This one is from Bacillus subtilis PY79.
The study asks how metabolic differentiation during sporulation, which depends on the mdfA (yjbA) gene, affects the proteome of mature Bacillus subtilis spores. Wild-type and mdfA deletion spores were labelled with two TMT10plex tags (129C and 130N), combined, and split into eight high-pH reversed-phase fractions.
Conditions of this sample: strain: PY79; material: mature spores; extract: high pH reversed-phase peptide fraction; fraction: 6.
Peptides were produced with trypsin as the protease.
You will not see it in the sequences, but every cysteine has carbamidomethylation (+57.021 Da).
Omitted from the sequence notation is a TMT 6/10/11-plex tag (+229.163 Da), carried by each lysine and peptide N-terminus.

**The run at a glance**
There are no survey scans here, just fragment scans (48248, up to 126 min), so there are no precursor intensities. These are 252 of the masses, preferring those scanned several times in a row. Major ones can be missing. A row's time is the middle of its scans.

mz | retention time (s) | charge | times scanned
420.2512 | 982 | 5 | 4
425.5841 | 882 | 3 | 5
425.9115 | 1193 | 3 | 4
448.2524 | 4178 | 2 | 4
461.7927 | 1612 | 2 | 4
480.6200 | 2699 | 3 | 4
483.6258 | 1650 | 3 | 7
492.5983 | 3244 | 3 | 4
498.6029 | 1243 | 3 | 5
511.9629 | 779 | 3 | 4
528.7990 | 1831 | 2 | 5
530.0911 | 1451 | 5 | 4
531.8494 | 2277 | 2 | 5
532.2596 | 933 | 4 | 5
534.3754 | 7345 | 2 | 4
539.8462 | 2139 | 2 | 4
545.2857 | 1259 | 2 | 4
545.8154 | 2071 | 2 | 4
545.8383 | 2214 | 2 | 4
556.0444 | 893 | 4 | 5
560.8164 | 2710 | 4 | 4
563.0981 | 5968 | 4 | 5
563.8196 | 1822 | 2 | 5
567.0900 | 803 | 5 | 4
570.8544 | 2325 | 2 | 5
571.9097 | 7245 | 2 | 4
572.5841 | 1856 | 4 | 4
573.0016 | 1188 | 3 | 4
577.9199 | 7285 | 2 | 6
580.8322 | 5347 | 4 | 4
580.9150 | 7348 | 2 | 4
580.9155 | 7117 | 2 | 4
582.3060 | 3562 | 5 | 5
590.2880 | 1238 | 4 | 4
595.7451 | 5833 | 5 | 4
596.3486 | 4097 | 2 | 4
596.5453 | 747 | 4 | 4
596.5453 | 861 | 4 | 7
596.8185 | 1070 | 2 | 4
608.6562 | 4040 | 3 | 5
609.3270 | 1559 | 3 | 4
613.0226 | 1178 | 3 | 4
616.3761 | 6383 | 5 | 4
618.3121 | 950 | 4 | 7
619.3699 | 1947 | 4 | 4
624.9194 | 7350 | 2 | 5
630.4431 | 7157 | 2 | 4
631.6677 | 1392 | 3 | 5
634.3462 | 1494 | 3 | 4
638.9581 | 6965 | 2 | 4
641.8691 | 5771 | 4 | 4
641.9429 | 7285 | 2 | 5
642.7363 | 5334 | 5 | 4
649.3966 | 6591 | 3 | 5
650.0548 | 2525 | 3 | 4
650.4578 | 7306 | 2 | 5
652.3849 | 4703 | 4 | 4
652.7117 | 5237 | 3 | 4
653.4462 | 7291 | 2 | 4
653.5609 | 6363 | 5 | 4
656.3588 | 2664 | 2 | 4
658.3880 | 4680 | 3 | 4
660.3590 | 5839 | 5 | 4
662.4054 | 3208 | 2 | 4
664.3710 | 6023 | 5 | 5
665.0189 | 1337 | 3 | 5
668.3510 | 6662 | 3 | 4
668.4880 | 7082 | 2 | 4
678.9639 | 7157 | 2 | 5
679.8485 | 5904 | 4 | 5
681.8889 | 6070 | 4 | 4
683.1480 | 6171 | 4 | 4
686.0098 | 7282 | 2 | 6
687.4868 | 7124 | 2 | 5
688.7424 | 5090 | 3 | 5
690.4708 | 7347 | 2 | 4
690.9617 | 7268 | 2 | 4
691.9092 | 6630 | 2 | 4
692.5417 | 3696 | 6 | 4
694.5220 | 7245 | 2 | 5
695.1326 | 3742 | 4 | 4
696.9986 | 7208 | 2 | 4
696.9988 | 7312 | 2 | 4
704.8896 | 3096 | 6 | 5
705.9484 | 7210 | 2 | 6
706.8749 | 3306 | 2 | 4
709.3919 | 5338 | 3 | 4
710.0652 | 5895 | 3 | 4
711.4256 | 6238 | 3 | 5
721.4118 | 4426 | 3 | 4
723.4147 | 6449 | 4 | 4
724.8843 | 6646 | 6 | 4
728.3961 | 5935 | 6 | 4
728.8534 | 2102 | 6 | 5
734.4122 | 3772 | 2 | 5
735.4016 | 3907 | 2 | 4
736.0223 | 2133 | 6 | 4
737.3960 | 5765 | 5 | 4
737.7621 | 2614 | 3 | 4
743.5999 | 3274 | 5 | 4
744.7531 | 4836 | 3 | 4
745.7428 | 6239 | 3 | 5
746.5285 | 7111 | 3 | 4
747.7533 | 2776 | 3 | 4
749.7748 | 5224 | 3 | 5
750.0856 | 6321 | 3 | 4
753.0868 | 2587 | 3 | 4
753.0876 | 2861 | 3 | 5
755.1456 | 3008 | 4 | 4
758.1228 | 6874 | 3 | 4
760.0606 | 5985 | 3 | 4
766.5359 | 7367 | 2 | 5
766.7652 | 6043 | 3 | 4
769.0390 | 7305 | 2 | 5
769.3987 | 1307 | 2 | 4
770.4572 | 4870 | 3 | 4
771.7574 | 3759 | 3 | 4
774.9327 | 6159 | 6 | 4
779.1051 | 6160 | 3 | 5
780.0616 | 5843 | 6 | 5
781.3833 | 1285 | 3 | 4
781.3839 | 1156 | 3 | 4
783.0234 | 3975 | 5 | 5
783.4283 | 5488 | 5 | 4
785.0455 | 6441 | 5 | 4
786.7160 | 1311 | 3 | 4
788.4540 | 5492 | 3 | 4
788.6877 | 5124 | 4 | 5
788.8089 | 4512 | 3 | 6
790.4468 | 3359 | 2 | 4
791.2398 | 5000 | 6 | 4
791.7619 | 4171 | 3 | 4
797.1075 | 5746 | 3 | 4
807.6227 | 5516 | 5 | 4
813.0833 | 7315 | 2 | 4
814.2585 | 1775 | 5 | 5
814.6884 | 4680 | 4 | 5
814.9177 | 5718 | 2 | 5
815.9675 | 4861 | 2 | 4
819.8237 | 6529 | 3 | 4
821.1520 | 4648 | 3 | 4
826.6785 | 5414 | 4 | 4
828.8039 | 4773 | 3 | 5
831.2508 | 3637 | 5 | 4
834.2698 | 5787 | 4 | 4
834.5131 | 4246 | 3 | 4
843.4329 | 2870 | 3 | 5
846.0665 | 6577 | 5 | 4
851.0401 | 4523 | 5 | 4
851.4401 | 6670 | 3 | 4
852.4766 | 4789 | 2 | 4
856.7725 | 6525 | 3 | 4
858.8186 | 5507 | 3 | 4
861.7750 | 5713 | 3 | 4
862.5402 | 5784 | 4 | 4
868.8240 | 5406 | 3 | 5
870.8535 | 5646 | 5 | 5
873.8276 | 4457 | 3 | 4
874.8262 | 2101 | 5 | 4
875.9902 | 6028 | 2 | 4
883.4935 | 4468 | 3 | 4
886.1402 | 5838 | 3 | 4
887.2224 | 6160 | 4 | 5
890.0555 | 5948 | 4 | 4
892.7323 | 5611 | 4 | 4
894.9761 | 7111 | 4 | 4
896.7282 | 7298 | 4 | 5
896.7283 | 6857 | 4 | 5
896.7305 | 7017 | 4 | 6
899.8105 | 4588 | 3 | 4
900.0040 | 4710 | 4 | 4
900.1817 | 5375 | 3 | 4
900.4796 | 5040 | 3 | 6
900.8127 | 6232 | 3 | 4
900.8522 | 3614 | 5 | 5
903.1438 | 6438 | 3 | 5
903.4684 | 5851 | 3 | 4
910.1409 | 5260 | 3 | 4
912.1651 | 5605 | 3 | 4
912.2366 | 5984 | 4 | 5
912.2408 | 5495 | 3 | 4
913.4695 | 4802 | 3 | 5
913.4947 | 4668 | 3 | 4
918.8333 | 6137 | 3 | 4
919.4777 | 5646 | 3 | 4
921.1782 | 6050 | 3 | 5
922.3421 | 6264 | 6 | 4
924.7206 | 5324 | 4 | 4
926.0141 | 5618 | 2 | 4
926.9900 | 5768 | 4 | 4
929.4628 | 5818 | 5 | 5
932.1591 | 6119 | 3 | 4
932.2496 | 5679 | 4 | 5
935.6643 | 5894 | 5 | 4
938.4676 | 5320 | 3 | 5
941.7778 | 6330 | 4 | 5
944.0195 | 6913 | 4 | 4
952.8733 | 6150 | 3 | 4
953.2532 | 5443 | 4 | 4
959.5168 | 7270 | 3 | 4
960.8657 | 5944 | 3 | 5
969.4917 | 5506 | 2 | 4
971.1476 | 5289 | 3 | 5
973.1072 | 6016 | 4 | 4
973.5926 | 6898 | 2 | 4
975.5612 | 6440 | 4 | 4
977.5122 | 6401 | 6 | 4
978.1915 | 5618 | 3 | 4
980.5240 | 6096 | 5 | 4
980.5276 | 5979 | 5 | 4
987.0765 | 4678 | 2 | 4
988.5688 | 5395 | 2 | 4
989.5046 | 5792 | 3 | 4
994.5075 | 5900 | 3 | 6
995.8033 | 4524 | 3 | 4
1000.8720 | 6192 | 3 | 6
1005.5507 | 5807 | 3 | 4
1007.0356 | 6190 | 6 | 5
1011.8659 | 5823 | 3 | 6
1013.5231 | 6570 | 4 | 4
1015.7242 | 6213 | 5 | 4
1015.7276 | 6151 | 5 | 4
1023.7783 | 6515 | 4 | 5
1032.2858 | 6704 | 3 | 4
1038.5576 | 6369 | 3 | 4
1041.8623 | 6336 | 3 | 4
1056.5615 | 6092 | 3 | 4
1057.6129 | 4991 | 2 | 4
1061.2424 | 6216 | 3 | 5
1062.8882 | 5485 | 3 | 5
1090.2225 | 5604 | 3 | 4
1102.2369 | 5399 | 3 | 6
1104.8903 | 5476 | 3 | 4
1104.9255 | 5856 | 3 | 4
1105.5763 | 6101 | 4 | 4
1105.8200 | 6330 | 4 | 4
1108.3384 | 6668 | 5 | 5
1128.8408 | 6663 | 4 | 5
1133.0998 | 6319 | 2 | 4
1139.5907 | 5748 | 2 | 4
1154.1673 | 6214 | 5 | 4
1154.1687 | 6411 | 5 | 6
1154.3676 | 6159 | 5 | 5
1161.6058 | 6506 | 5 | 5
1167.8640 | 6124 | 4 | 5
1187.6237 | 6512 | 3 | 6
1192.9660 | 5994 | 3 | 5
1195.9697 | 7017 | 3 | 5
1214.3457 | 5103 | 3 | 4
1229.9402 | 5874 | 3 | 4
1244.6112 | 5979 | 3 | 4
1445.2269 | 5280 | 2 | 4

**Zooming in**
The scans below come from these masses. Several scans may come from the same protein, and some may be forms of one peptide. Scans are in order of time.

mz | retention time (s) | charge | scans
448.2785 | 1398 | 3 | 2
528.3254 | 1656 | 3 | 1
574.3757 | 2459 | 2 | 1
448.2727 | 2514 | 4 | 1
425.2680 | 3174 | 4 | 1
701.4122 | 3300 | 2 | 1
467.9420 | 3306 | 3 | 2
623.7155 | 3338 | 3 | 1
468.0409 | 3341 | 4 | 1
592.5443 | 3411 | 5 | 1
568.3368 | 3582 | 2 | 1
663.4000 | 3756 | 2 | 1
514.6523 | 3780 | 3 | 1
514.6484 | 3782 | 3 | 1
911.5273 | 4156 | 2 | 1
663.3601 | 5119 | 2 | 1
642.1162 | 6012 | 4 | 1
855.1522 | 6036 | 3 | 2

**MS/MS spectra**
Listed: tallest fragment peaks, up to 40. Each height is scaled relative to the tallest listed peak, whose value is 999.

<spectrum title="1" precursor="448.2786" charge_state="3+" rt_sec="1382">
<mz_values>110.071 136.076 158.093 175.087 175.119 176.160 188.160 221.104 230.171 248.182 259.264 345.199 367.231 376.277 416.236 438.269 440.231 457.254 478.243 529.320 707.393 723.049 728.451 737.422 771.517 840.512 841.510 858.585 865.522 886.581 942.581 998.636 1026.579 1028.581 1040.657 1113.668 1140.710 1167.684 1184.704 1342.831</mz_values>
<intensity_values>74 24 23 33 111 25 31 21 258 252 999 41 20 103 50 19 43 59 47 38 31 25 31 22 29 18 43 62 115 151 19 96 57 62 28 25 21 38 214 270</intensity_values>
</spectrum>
Putative IDs:
* DAIKPGQR | 99%
Protein: Adenine phosphoribosyltransferase (apt, O34443)
Annotation:
| m/z | ion |
|---|---|
| 158.09 | y1-NH3 |
| 175.12 | y1 |
| 230.17 | tag ion |
| 345.20 | b1 |
| 416.24 | b2 |
| 440.23 | y4-NH3 |
| 457.25 | y4 |
| 529.32 | b3 |
| 858.59 | a4 |
| 886.58 | b4 |
| 998.64 | y7 |
| 1040.66 | b6 |
| 1342.83 | p |

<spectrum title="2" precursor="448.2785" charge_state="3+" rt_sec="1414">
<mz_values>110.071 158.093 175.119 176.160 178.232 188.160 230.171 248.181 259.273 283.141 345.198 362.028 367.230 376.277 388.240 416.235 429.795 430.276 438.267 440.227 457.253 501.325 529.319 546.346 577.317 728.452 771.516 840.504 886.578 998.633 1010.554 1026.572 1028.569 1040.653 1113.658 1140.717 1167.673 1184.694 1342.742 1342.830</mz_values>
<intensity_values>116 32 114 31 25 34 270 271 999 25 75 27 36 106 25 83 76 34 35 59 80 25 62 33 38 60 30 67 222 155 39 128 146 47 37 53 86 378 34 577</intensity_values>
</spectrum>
Same precursor as scan 1. Shared peaks include that scan's b1, b2, b3, b4, b6, y1, y4 and y7.
Putative IDs:
* DAIKPGQR | 99%
Protein: Adenine phosphoribosyltransferase (apt, O34443)
Annotation:
| m/z | ion |
|---|---|
| 158.09 | y1-NH3 |
| 175.12 | y1 |
| 230.17 | tag ion |
| 283.14 | int. PGQ |
| 345.20 | b1 |
| 388.24 | a2 |
| 416.24 | b2 |
| 440.23 | y4-NH3 |
| 457.25 | y4 |
| 501.33 | a3 |
| 529.32 | b3 |
| 886.58 | b4 |
| 998.63 | y7 |
| 1040.65 | b6 |
| 1342.83 | p |

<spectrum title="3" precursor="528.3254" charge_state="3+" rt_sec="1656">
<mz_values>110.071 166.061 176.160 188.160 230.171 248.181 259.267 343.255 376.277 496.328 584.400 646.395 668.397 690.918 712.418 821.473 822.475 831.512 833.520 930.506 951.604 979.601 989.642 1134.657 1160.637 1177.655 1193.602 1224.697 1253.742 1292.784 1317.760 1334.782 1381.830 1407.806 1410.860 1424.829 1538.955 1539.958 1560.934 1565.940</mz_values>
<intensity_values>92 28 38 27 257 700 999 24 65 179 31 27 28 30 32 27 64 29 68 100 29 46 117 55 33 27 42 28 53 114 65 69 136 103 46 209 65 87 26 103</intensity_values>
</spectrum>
Putative IDs: no reliable match

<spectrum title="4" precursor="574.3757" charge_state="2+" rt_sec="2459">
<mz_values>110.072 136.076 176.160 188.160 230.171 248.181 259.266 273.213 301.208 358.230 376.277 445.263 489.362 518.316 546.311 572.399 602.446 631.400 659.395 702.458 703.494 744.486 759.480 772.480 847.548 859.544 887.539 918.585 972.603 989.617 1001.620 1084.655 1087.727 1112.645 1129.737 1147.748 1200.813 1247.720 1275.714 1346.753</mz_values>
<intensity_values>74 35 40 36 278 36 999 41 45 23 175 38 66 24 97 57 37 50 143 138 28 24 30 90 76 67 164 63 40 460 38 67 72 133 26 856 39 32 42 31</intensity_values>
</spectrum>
Putative IDs:
* AGSTLIK | 99%
Protein: Uncharacterized N-acetyltransferase YitI (yitI, O06744)
Annotation:
| m/z | ion |
|---|---|
| 230.17 | tag ion |
| 273.21 | a1 |
| 301.21 | b1 |
| 358.23 | b2 |
| 376.28 | y1 |
| 445.26 | b3 |
| 489.36 | y2 |
| 518.32 | a4 |
| 546.31 | b4 |
| 602.45 | y3 |
| 631.40 | a5 |
| 659.40 | b5 |
| 703.49 | y4 |
| 744.49 | a6 |
| 772.48 | b6 |
| 847.55 | y6 |
| 1147.75 | p |

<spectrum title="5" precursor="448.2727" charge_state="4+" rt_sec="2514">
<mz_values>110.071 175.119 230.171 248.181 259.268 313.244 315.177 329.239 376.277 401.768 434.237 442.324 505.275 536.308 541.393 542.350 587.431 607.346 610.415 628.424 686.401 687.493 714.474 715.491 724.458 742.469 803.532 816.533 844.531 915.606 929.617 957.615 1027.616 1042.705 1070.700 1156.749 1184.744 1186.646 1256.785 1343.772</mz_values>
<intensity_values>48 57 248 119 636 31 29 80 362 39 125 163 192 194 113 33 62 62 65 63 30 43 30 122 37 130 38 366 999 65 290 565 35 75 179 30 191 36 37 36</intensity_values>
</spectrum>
Putative IDs: no reliable match
Seems to contain ions of: VIVSNVAGTTR, 3+, precursor 449.27. Ions: y1 175.12, y4 434.24, b2 442.32, y5 505.28, b3 541.39, b4 628.42, b5 742.47

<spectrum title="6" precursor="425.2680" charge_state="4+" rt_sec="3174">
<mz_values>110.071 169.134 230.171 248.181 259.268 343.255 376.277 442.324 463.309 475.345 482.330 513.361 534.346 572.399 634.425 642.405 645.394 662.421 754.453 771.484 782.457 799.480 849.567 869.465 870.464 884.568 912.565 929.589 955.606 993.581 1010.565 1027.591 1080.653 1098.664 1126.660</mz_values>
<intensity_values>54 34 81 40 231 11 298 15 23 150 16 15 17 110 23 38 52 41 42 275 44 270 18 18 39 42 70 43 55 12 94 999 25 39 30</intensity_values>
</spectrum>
Putative IDs:
* RLYHLDVPVK | 99%
Protein: Glutathione/L-cysteine transport system ATP-binding/permease protein CydD (cydD, P94367)
Annotation:
| m/z | ion |
|---|---|
| 110.07 | Imm-H |
| 230.17 | tag ion |
| 376.28 | y1 |
| 475.35 | y2 |
| 482.33 | b2-NH3 |
| 572.40 | y3 |
| 634.43 | a3 |
| 645.39 | b3-NH3 |
| 662.42 | b3 |
| 771.48 | a4 |
| 782.46 | b4-NH3 |
| 799.48 | b4 |
| 884.57 | a5 |
| 912.57 | b5 |
| 1010.57 | b6-NH3 |
| 1027.59 | b6 |
| 1098.66 | a7 |
| 1126.66 | b7 |

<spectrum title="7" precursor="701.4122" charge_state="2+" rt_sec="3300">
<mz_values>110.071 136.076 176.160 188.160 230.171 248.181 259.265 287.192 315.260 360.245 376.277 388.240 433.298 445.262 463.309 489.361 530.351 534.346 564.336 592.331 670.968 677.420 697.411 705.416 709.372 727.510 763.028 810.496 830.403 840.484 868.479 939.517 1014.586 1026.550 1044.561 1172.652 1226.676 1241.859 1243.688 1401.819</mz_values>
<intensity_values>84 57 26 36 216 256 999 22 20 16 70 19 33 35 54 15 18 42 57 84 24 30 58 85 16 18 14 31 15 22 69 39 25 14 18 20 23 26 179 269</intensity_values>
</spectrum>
Putative IDs:
* GTGFLYASK | 99%
Protein: Putative cysteine desulfurase IscS 1 (iscS1, O34599)
Annotation:
| m/z | ion |
|---|---|
| 136.08 | Imm-Y |
| 230.17 | tag ion |
| 287.19 | b1 |
| 360.25 | a2 |
| 376.28 | y1 |
| 388.24 | b2 |
| 445.26 | b3 |
| 463.31 | y2 |
| 534.35 | y3 |
| 564.34 | a4 |
| 592.33 | b4 |
| 677.42 | a5 |
| 697.41 | y4 |
| 705.42 | b5 |
| 810.50 | y5 |
| 840.48 | a6 |
| 868.48 | b6 |
| 939.52 | b7 |
| 1014.59 | y7 |
| 1026.55 | b8 |
| 1401.82 | p |

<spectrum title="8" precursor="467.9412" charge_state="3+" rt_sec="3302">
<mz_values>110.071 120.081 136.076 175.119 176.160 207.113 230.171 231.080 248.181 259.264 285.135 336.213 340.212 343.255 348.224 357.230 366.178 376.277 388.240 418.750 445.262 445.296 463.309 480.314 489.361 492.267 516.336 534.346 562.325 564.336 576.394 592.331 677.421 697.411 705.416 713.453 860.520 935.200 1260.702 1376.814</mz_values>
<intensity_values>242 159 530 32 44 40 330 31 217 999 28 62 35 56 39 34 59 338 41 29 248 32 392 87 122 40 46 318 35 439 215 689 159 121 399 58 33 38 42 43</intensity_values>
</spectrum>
Same neutral mass as scan 7, at another charge and at about the same time. Recurring here: that scan's b2, b3, b4, b5, y1, y2, y3 and y4.
Putative IDs:
* GTGFLYASK | 99%
Protein: Putative cysteine desulfurase IscS 1 (iscS1, O34599)
Annotation:
| m/z | ion |
|---|---|
| 120.08 | Imm-F |
| 136.08 | Imm-Y |
| 230.17 | tag ion |
| 376.28 | y1 |
| 388.24 | b2 |
| 445.26 | b3 |
| 445.30 | y2-H2O |
| 463.31 | y2 |
| 516.34 | y3-H2O |
| 534.35 | y3 |
| 564.34 | a4 |
| 592.33 | b4 |
| 677.42 | a5 |
| 697.41 | y4 |
| 705.42 | b5 |

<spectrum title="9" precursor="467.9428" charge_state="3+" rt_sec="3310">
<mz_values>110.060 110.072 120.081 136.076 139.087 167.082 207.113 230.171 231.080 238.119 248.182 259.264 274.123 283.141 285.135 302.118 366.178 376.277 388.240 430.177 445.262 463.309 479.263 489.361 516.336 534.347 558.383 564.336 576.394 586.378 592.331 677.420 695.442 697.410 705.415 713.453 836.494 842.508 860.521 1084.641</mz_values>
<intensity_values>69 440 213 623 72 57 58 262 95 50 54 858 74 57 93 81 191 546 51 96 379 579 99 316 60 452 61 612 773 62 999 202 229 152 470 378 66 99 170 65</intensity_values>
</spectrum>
Same neutral mass as scan 7, in a different charge state and at about the same time. Recurring here: scan 7's b2, b3, b4, b5, y1, y2, y3 and y4.
Putative IDs:
* GTGFLYASK | 99%
Protein: Putative cysteine desulfurase IscS 1 (iscS1, O34599)
Annotation:
| m/z | ion |
|---|---|
| 120.08 | Imm-F |
| 136.08 | Imm-Y |
| 230.17 | tag ion |
| 376.28 | y1 |
| 388.24 | b2 |
| 445.26 | b3 |
| 463.31 | y2 |
| 516.34 | y3-H2O |
| 534.35 | y3 |
| 564.34 | a4 |
| 592.33 | b4 |
| 677.42 | a5 |
| 697.41 | y4 |
| 705.42 | b5 |

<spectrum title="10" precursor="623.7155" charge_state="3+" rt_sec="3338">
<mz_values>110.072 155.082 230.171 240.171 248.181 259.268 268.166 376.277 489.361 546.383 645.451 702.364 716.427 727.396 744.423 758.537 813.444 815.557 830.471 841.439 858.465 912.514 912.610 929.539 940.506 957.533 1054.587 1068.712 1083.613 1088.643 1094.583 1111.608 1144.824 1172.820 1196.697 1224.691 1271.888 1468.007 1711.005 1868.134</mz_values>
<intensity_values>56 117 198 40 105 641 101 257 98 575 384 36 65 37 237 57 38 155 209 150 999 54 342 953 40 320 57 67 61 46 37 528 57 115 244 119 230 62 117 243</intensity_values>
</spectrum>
Putative IDs:
* RAGTENVPGIVGLK | 99%
Protein: Putative cysteine desulfurase IscS 1 (iscS1, O34599)
Annotation:
| m/z | ion |
|---|---|
| 155.08 | int. PG |
| 230.17 | tag ion |
| 268.17 | int. PGI |
| 376.28 | y1 |
| 489.36 | y2 |
| 546.38 | y3 |
| 645.45 | y4 |
| 716.43 | a5 |
| 727.40 | b5-NH3 |
| 744.42 | b5 |
| 758.54 | y5 |
| 815.56 | y6 |
| 830.47 | a6 |
| 841.44 | b6-NH3 |
| 858.47 | b6 |
| 912.61 | y7 |
| 929.54 | a7 |
| 940.51 | b7-NH3 |
| 957.53 | b7 |
| 1054.59 | b8 |
| 1083.61 | a9 |
| 1094.58 | b9-NH3 |
| 1111.61 | b9 |
| 1196.70 | a10 |
| 1224.69 | b10 |

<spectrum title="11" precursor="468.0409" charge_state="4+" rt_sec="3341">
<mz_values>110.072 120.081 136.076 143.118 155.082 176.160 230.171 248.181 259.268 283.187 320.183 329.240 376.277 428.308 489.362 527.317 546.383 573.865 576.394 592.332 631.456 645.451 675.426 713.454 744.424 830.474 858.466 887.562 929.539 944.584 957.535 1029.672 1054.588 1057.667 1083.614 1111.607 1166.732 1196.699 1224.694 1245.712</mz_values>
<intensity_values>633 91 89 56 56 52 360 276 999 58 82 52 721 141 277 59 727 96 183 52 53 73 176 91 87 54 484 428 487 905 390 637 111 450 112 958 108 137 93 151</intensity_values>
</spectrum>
The same neutral mass as scan 10, in a different charge state and at about the same time. Recurring here: that scan's b7, b8, b9, b10, y1, y2, y3 and y4.
Putative IDs:
* RAGTENVPGIVGLK | 99%
Protein: Putative cysteine desulfurase IscS 1 (iscS1, O34599)
Annotation:
| m/z | ion |
|---|---|
| 230.17 | tag ion |
| 376.28 | y1 |
| 489.36 | y2 |
| 546.38 | y3 |
| 645.45 | y4 |
| 744.42 | b5 |
| 830.47 | a6 |
| 858.47 | b6 |
| 929.54 | a7 |
| 957.54 | b7 |
| 1054.59 | b8 |
| 1083.61 | a9 |
| 1111.61 | b9 |
| 1196.70 | a10 |
| 1224.69 | b10 |

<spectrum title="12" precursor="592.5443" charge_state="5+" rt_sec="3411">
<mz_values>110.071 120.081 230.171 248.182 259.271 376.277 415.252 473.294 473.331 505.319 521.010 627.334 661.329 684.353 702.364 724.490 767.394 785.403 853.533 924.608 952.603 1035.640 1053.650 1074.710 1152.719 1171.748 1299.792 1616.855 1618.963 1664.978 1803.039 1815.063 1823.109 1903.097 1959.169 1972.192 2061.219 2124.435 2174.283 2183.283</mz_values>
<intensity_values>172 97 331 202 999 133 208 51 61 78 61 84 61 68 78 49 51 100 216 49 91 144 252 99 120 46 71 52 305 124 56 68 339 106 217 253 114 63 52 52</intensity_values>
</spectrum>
Putative IDs:
* ANPDGTITHFDEKPKFPK | 99%
Protein: Glucose-1-phosphate adenylyltransferase (glgC, P39122)
Annotation:
| m/z | ion |
|---|---|
| 110.07 | Imm-H |
| 120.08 | Imm-F |
| 230.17 | tag ion |
| 376.28 | y1 |
| 415.25 | b2 |
| 473.33 | y2 |
| 521.01 | y7+++ |
| 627.33 | b4 |
| 684.35 | b5 |
| 767.39 | b6-H2O |
| 785.40 | b6 |
| 1074.71 | y5 |
| 1823.11 | y9 |
| 2061.22 | y11 |

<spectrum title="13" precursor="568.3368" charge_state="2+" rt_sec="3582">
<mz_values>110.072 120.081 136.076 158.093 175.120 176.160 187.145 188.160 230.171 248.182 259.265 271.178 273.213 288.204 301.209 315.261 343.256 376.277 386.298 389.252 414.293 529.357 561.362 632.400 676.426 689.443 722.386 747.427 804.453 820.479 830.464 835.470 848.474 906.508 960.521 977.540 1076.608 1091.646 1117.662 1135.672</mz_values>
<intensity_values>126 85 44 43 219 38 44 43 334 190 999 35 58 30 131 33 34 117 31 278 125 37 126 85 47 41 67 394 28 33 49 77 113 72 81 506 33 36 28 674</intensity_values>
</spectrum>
Putative IDs:
* AIFADTLR | 99%
Protein: Putative cysteine desulfurase IscS 1 (iscS1, O34599)
Annotation:
| m/z | ion |
|---|---|
| 120.08 | Imm-F |
| 158.09 | y1-NH3 |
| 175.12 | y1 |
| 230.17 | tag ion |
| 271.18 | y2-NH3 |
| 273.21 | a1 |
| 288.20 | y2 |
| 301.21 | b1 |
| 386.30 | a2 |
| 389.25 | y3 |
| 414.29 | b2 |
| 561.36 | b3 |
| 632.40 | b4 |
| 722.39 | y6 |
| 747.43 | b5 |
| 820.48 | a6 |
| 830.46 | b6-H2O |
| 835.47 | y7 |
| 848.47 | b6 |
| 1135.67 | p |

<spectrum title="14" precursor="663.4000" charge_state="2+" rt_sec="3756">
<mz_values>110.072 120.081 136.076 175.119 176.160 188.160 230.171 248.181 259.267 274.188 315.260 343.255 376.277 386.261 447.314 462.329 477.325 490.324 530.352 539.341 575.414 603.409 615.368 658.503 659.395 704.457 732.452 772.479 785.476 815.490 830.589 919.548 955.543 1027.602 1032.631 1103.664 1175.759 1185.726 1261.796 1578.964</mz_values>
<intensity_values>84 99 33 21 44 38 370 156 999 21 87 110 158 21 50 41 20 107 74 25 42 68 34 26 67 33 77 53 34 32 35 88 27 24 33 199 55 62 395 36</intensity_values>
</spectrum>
Putative IDs:
* LFIEM[+15.9949]AK | 99%
Protein: Uncharacterized HTH-type transcriptional regulator YvbU (yvbU, O32255)
Annotation:
| m/z | ion |
|---|---|
| 120.08 | Imm-F |
| 230.17 | tag ion |
| 315.26 | a1 |
| 343.26 | b1 |
| 376.28 | y1 |
| 447.31 | y2 |
| 462.33 | a2 |
| 490.32 | b2 |
| 530.35 | y3-CH4SO |
| 575.41 | a3 |
| 603.41 | b3 |
| 659.40 | y4-CH4SO |
| 704.46 | a4 |
| 732.45 | b4 |
| 772.48 | y5-CH4SO |
| 815.49 | b5-CH4SO |
| 919.55 | y6-CH4SO |

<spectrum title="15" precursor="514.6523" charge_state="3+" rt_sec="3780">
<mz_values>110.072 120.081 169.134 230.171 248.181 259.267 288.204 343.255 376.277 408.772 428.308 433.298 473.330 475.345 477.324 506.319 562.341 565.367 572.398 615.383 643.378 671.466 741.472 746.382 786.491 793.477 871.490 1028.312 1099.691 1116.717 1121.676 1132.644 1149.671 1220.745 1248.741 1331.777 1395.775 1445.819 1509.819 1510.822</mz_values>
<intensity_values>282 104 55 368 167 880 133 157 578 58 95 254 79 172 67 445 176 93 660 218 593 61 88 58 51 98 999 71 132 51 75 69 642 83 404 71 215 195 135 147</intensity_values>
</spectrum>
Relative to scan 6, this peptide measures about 156.11 Da lighter. The peaks in common include that scan's y1, y2 and y3. Shifted by that mass: scan 6's b3 to 506.32 (b2 here), b4 to 643.38 (b3 here), b6 to 871.49 (b5 here).
Putative IDs:
* LYHLDVPVK | 99%
Protein: Glutathione/L-cysteine transport system ATP-binding/permease protein CydD (cydD, P94367)
Annotation:
| m/z | ion |
|---|---|
| 110.07 | Imm-H |
| 230.17 | tag ion |
| 343.26 | b1 |
| 376.28 | y1 |
| 475.35 | y2 |
| 506.32 | b2 |
| 572.40 | y3 |
| 615.38 | a3 |
| 643.38 | b3 |
| 671.47 | y4 |
| 786.49 | y5 |
| 871.49 | b5 |

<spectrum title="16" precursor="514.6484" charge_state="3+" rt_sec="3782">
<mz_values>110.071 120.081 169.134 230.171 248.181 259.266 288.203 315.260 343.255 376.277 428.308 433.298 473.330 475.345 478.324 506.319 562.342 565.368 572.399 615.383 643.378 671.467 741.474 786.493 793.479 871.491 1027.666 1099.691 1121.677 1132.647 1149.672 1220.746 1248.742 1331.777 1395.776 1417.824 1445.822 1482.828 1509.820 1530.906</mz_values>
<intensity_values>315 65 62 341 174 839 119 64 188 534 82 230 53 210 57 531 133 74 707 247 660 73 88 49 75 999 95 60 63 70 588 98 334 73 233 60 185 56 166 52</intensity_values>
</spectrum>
The same precursor as scan 15 and at about the same time. The peaks in common include scan 15's b2, b3, b5, y1, y2, y3, y4 and y5.
Putative IDs:
* LYHLDVPVK | 90%
Protein: Glutathione/L-cysteine transport system ATP-binding/permease protein CydD (cydD, P94367)
Annotation:
| m/z | ion |
|---|---|
| 110.07 | Imm-H |
| 230.17 | tag ion |
| 315.26 | a1 |
| 343.26 | b1 |
| 376.28 | y1 |
| 475.35 | y2 |
| 478.32 | a2 |
| 506.32 | b2 |
| 572.40 | y3 |
| 615.38 | a3 |
| 643.38 | b3 |
| 671.47 | y4 |
| 786.49 | y5 |
| 871.49 | b5 |

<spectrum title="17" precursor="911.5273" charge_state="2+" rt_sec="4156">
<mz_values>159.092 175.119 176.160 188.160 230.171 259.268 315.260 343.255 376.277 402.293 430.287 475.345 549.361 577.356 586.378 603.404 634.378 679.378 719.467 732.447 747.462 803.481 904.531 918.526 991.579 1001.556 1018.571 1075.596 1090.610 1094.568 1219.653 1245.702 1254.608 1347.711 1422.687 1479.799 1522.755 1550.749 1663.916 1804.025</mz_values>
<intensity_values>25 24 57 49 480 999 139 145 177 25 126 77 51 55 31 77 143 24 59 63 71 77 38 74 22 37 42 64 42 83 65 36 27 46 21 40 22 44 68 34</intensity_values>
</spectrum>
Putative IDs:
* ISFGLGNTAEQVK | 99%
Protein: Putative cysteine desulfurase IscS 1 (iscS1, O34599)
Annotation:
| m/z | ion |
|---|---|
| 230.17 | tag ion |
| 315.26 | a1 |
| 343.26 | b1 |
| 376.28 | y1 |
| 402.29 | a2 |
| 430.29 | b2 |
| 475.35 | y2 |
| 549.36 | a3 |
| 577.36 | b3 |
| 586.38 | y3-NH3 |
| 603.40 | y3 |
| 634.38 | b4 |
| 719.47 | a5 |
| 732.45 | y4 |
| 747.46 | b5 |
| 803.48 | y5 |
| 904.53 | y6 |
| 918.53 | b7 |
| 1001.56 | b8-H2O |
| 1018.57 | y7 |
| 1075.60 | y8 |
| 1090.61 | b9 |
| 1219.65 | b10 |
| 1245.70 | y10 |
| 1347.71 | b11 |
| 1479.80 | y12 |

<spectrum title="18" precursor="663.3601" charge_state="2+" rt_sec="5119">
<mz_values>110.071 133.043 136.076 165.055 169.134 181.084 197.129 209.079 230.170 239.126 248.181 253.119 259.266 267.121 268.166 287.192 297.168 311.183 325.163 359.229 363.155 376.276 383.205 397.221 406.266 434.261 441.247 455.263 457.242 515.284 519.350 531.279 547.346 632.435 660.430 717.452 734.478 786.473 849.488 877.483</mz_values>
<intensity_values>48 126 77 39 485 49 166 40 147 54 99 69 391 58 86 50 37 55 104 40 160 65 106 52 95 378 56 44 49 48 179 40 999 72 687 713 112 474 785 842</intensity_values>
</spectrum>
Putative IDs:
* GFIIGCPVAY | 99%
Protein: Adenine phosphoribosyltransferase (apt, O34443)
Annotation:
| m/z | ion |
|---|---|
| 133.04 | Imm-C(cam) |
| 136.08 | Imm-Y |
| 169.13 | int. PV-CO |
| 197.13 | int. PV |
| 230.17 | tag ion |
| 253.12 | y2 |
| 268.17 | int. PVA |
| 287.19 | b1 |
| 406.27 | a2 |
| 434.26 | b2 |
| 519.35 | a3 |
| 547.35 | b3 |
| 632.44 | a4 |
| 660.43 | b4 |
| 717.45 | b5 |
| 849.49 | a6 |
| 877.48 | b6 |

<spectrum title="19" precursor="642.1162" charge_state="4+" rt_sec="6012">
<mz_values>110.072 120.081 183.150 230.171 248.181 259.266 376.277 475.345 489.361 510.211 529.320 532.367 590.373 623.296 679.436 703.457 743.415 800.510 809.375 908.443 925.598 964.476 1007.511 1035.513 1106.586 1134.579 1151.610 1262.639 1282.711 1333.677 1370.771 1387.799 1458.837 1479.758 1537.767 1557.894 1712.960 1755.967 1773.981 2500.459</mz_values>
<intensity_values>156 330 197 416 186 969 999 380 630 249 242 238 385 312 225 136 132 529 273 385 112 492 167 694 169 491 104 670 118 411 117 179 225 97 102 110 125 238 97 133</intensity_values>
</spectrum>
Putative IDs:
* AYFHTDAVQAFGLLPIDVK as its M+2 isotope | 99%
Protein: Putative cysteine desulfurase IscS 1 (iscS1, O34599)
Annotation:
| m/z | ion |
|---|---|
| 110.07 | Imm-H |
| 120.08 | Imm-F |
| 230.17 | tag ion |
| 376.28 | y1 |
| 475.35 | y2 |
| 590.37 | y3 |
| 703.46 | y4 |
| 800.51 | y5 |
| 964.48 | b6 |
| 1007.51 | a7 |
| 1035.51 | b7 |
| 1106.59 | a8 |
| 1134.58 | b8 |
| 1262.64 | b9 |
| 1333.68 | b10 |
| 1537.77 | b12 |

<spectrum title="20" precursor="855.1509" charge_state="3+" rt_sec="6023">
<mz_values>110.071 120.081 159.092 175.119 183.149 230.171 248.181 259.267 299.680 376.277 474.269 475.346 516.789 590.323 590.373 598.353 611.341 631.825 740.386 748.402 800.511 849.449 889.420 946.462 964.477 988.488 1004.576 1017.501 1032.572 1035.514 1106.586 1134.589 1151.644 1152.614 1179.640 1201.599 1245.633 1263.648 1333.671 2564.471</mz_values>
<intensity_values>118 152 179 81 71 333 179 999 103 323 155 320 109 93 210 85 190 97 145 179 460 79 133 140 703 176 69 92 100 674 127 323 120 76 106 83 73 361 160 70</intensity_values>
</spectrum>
Putative IDs:
* AYFHTDAVQAFGLLPIDVK | 99%
Protein: Putative cysteine desulfurase IscS 1 (iscS1, O34599)
Annotation:
| m/z | ion |
|---|---|
| 110.07 | Imm-H |
| 120.08 | Imm-F |
| 230.17 | tag ion |
| 376.28 | y1 |
| 475.35 | y2 |
| 590.37 | y3 |
| 611.34 | b3 |
| 631.83 | b9++ |
| 748.40 | b4 |
| 800.51 | y5 |
| 849.45 | b5 |
| 946.46 | b6-H2O |
| 964.48 | b6 |
| 1017.50 | b7-H2O |
| 1035.51 | b7 |
| 1106.59 | a8 |
| 1134.59 | b8 |
| 1333.67 | b10 |
Probably co-isolated: RPDYISAFWNVVNWDEVAR, 3+, precursor 856.11. Ions: y1 175.12, y4 474.27, b3 598.35, y7 889.42, y8 988.49, b7 1032.57, b8 1179.64, y10 1201.60

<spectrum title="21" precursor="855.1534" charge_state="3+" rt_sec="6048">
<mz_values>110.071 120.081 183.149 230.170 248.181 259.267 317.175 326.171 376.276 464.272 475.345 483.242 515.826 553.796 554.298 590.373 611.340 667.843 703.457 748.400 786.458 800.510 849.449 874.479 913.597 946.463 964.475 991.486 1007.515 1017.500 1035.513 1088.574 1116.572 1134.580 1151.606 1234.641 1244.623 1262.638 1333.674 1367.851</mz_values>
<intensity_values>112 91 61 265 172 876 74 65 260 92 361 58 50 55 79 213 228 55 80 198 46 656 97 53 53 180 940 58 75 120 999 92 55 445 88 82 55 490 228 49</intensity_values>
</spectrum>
Same precursor as scan 20 and at about the same time. Recurring here: scan 20's b6, b7, b8, b10, y1, y2, y3 and y5.
Putative IDs:
* AYFHTDAVQAFGLLPIDVK | 90%
Protein: Putative cysteine desulfurase IscS 1 (iscS1, O34599)
Annotation:
| m/z | ion |
|---|---|
| 110.07 | Imm-H |
| 120.08 | Imm-F |
| 230.17 | tag ion |
| 326.17 | int. PID |
| 376.28 | y1 |
| 464.27 | b2 |
| 475.35 | y2 |
| 590.37 | y3 |
| 611.34 | b3 |
| 703.46 | y4 |
| 748.40 | b4 |
| 800.51 | y5 |
| 849.45 | b5 |
| 913.60 | y6 |
| 946.46 | b6-H2O |
| 964.48 | b6 |
| 1007.52 | a7 |
| 1017.50 | b7-H2O |
| 1035.51 | b7 |
| 1116.57 | b8-H2O |
| 1134.58 | b8 |
| 1234.64 | a9 |
| 1244.62 | b9-H2O |
| 1262.64 | b9 |
| 1333.67 | b10 |

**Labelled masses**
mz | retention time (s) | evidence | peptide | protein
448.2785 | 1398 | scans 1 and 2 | DAIKPGQR | apt
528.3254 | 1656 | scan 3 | unassigned | -
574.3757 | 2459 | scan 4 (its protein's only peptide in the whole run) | AGSTLIK | yitI (rests on one peptide)
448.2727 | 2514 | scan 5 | unassigned | -
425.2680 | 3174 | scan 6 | RLYHLDVPVK | cydD
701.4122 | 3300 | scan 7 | GTGFLYASK | iscS1
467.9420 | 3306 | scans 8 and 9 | GTGFLYASK | iscS1
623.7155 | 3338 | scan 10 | RAGTENVPGIVGLK | iscS1
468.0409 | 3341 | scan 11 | RAGTENVPGIVGLK | iscS1
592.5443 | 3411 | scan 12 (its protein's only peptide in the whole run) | ANPDGTITHFDEKPKFPK | glgC (rests on one peptide)
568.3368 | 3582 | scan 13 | AIFADTLR | iscS1
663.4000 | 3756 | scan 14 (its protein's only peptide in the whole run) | LFIEM[+15.9949]AK | yvbU (rests on one peptide)
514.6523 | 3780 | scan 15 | LYHLDVPVK | cydD
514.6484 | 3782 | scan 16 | LYHLDVPVK | cydD
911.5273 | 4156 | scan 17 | ISFGLGNTAEQVK | iscS1
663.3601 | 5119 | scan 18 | GFIIGCPVAY | apt
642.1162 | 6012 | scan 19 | AYFHTDAVQAFGLLPIDVK as its M+2 isotope | iscS1
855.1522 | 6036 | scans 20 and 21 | AYFHTDAVQAFGLLPIDVK | iscS1

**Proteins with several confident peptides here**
- Scans 1, 2 and 18: 2 peptides of Adenine phosphoribosyltransferase (apt, O34443). These scans cover residues 59-68 and 106-113 of its 170 residues.
- Scans 6, 15 and 16: 2 peptides of Glutathione/L-cysteine transport system ATP-binding/permease protein CydD (cydD, P94367). These scans cover residues 566-575 of its 575 residues.
- Scans 7, 8, 9, 10, 11, 13, 17, 19, 20 and 21: 5 peptides of Putative cysteine desulfurase IscS 1 (iscS1, O34599). These scans cover residues 171-189, 208-216, 234-247, 269-276 and 353-365 of its 379 residues.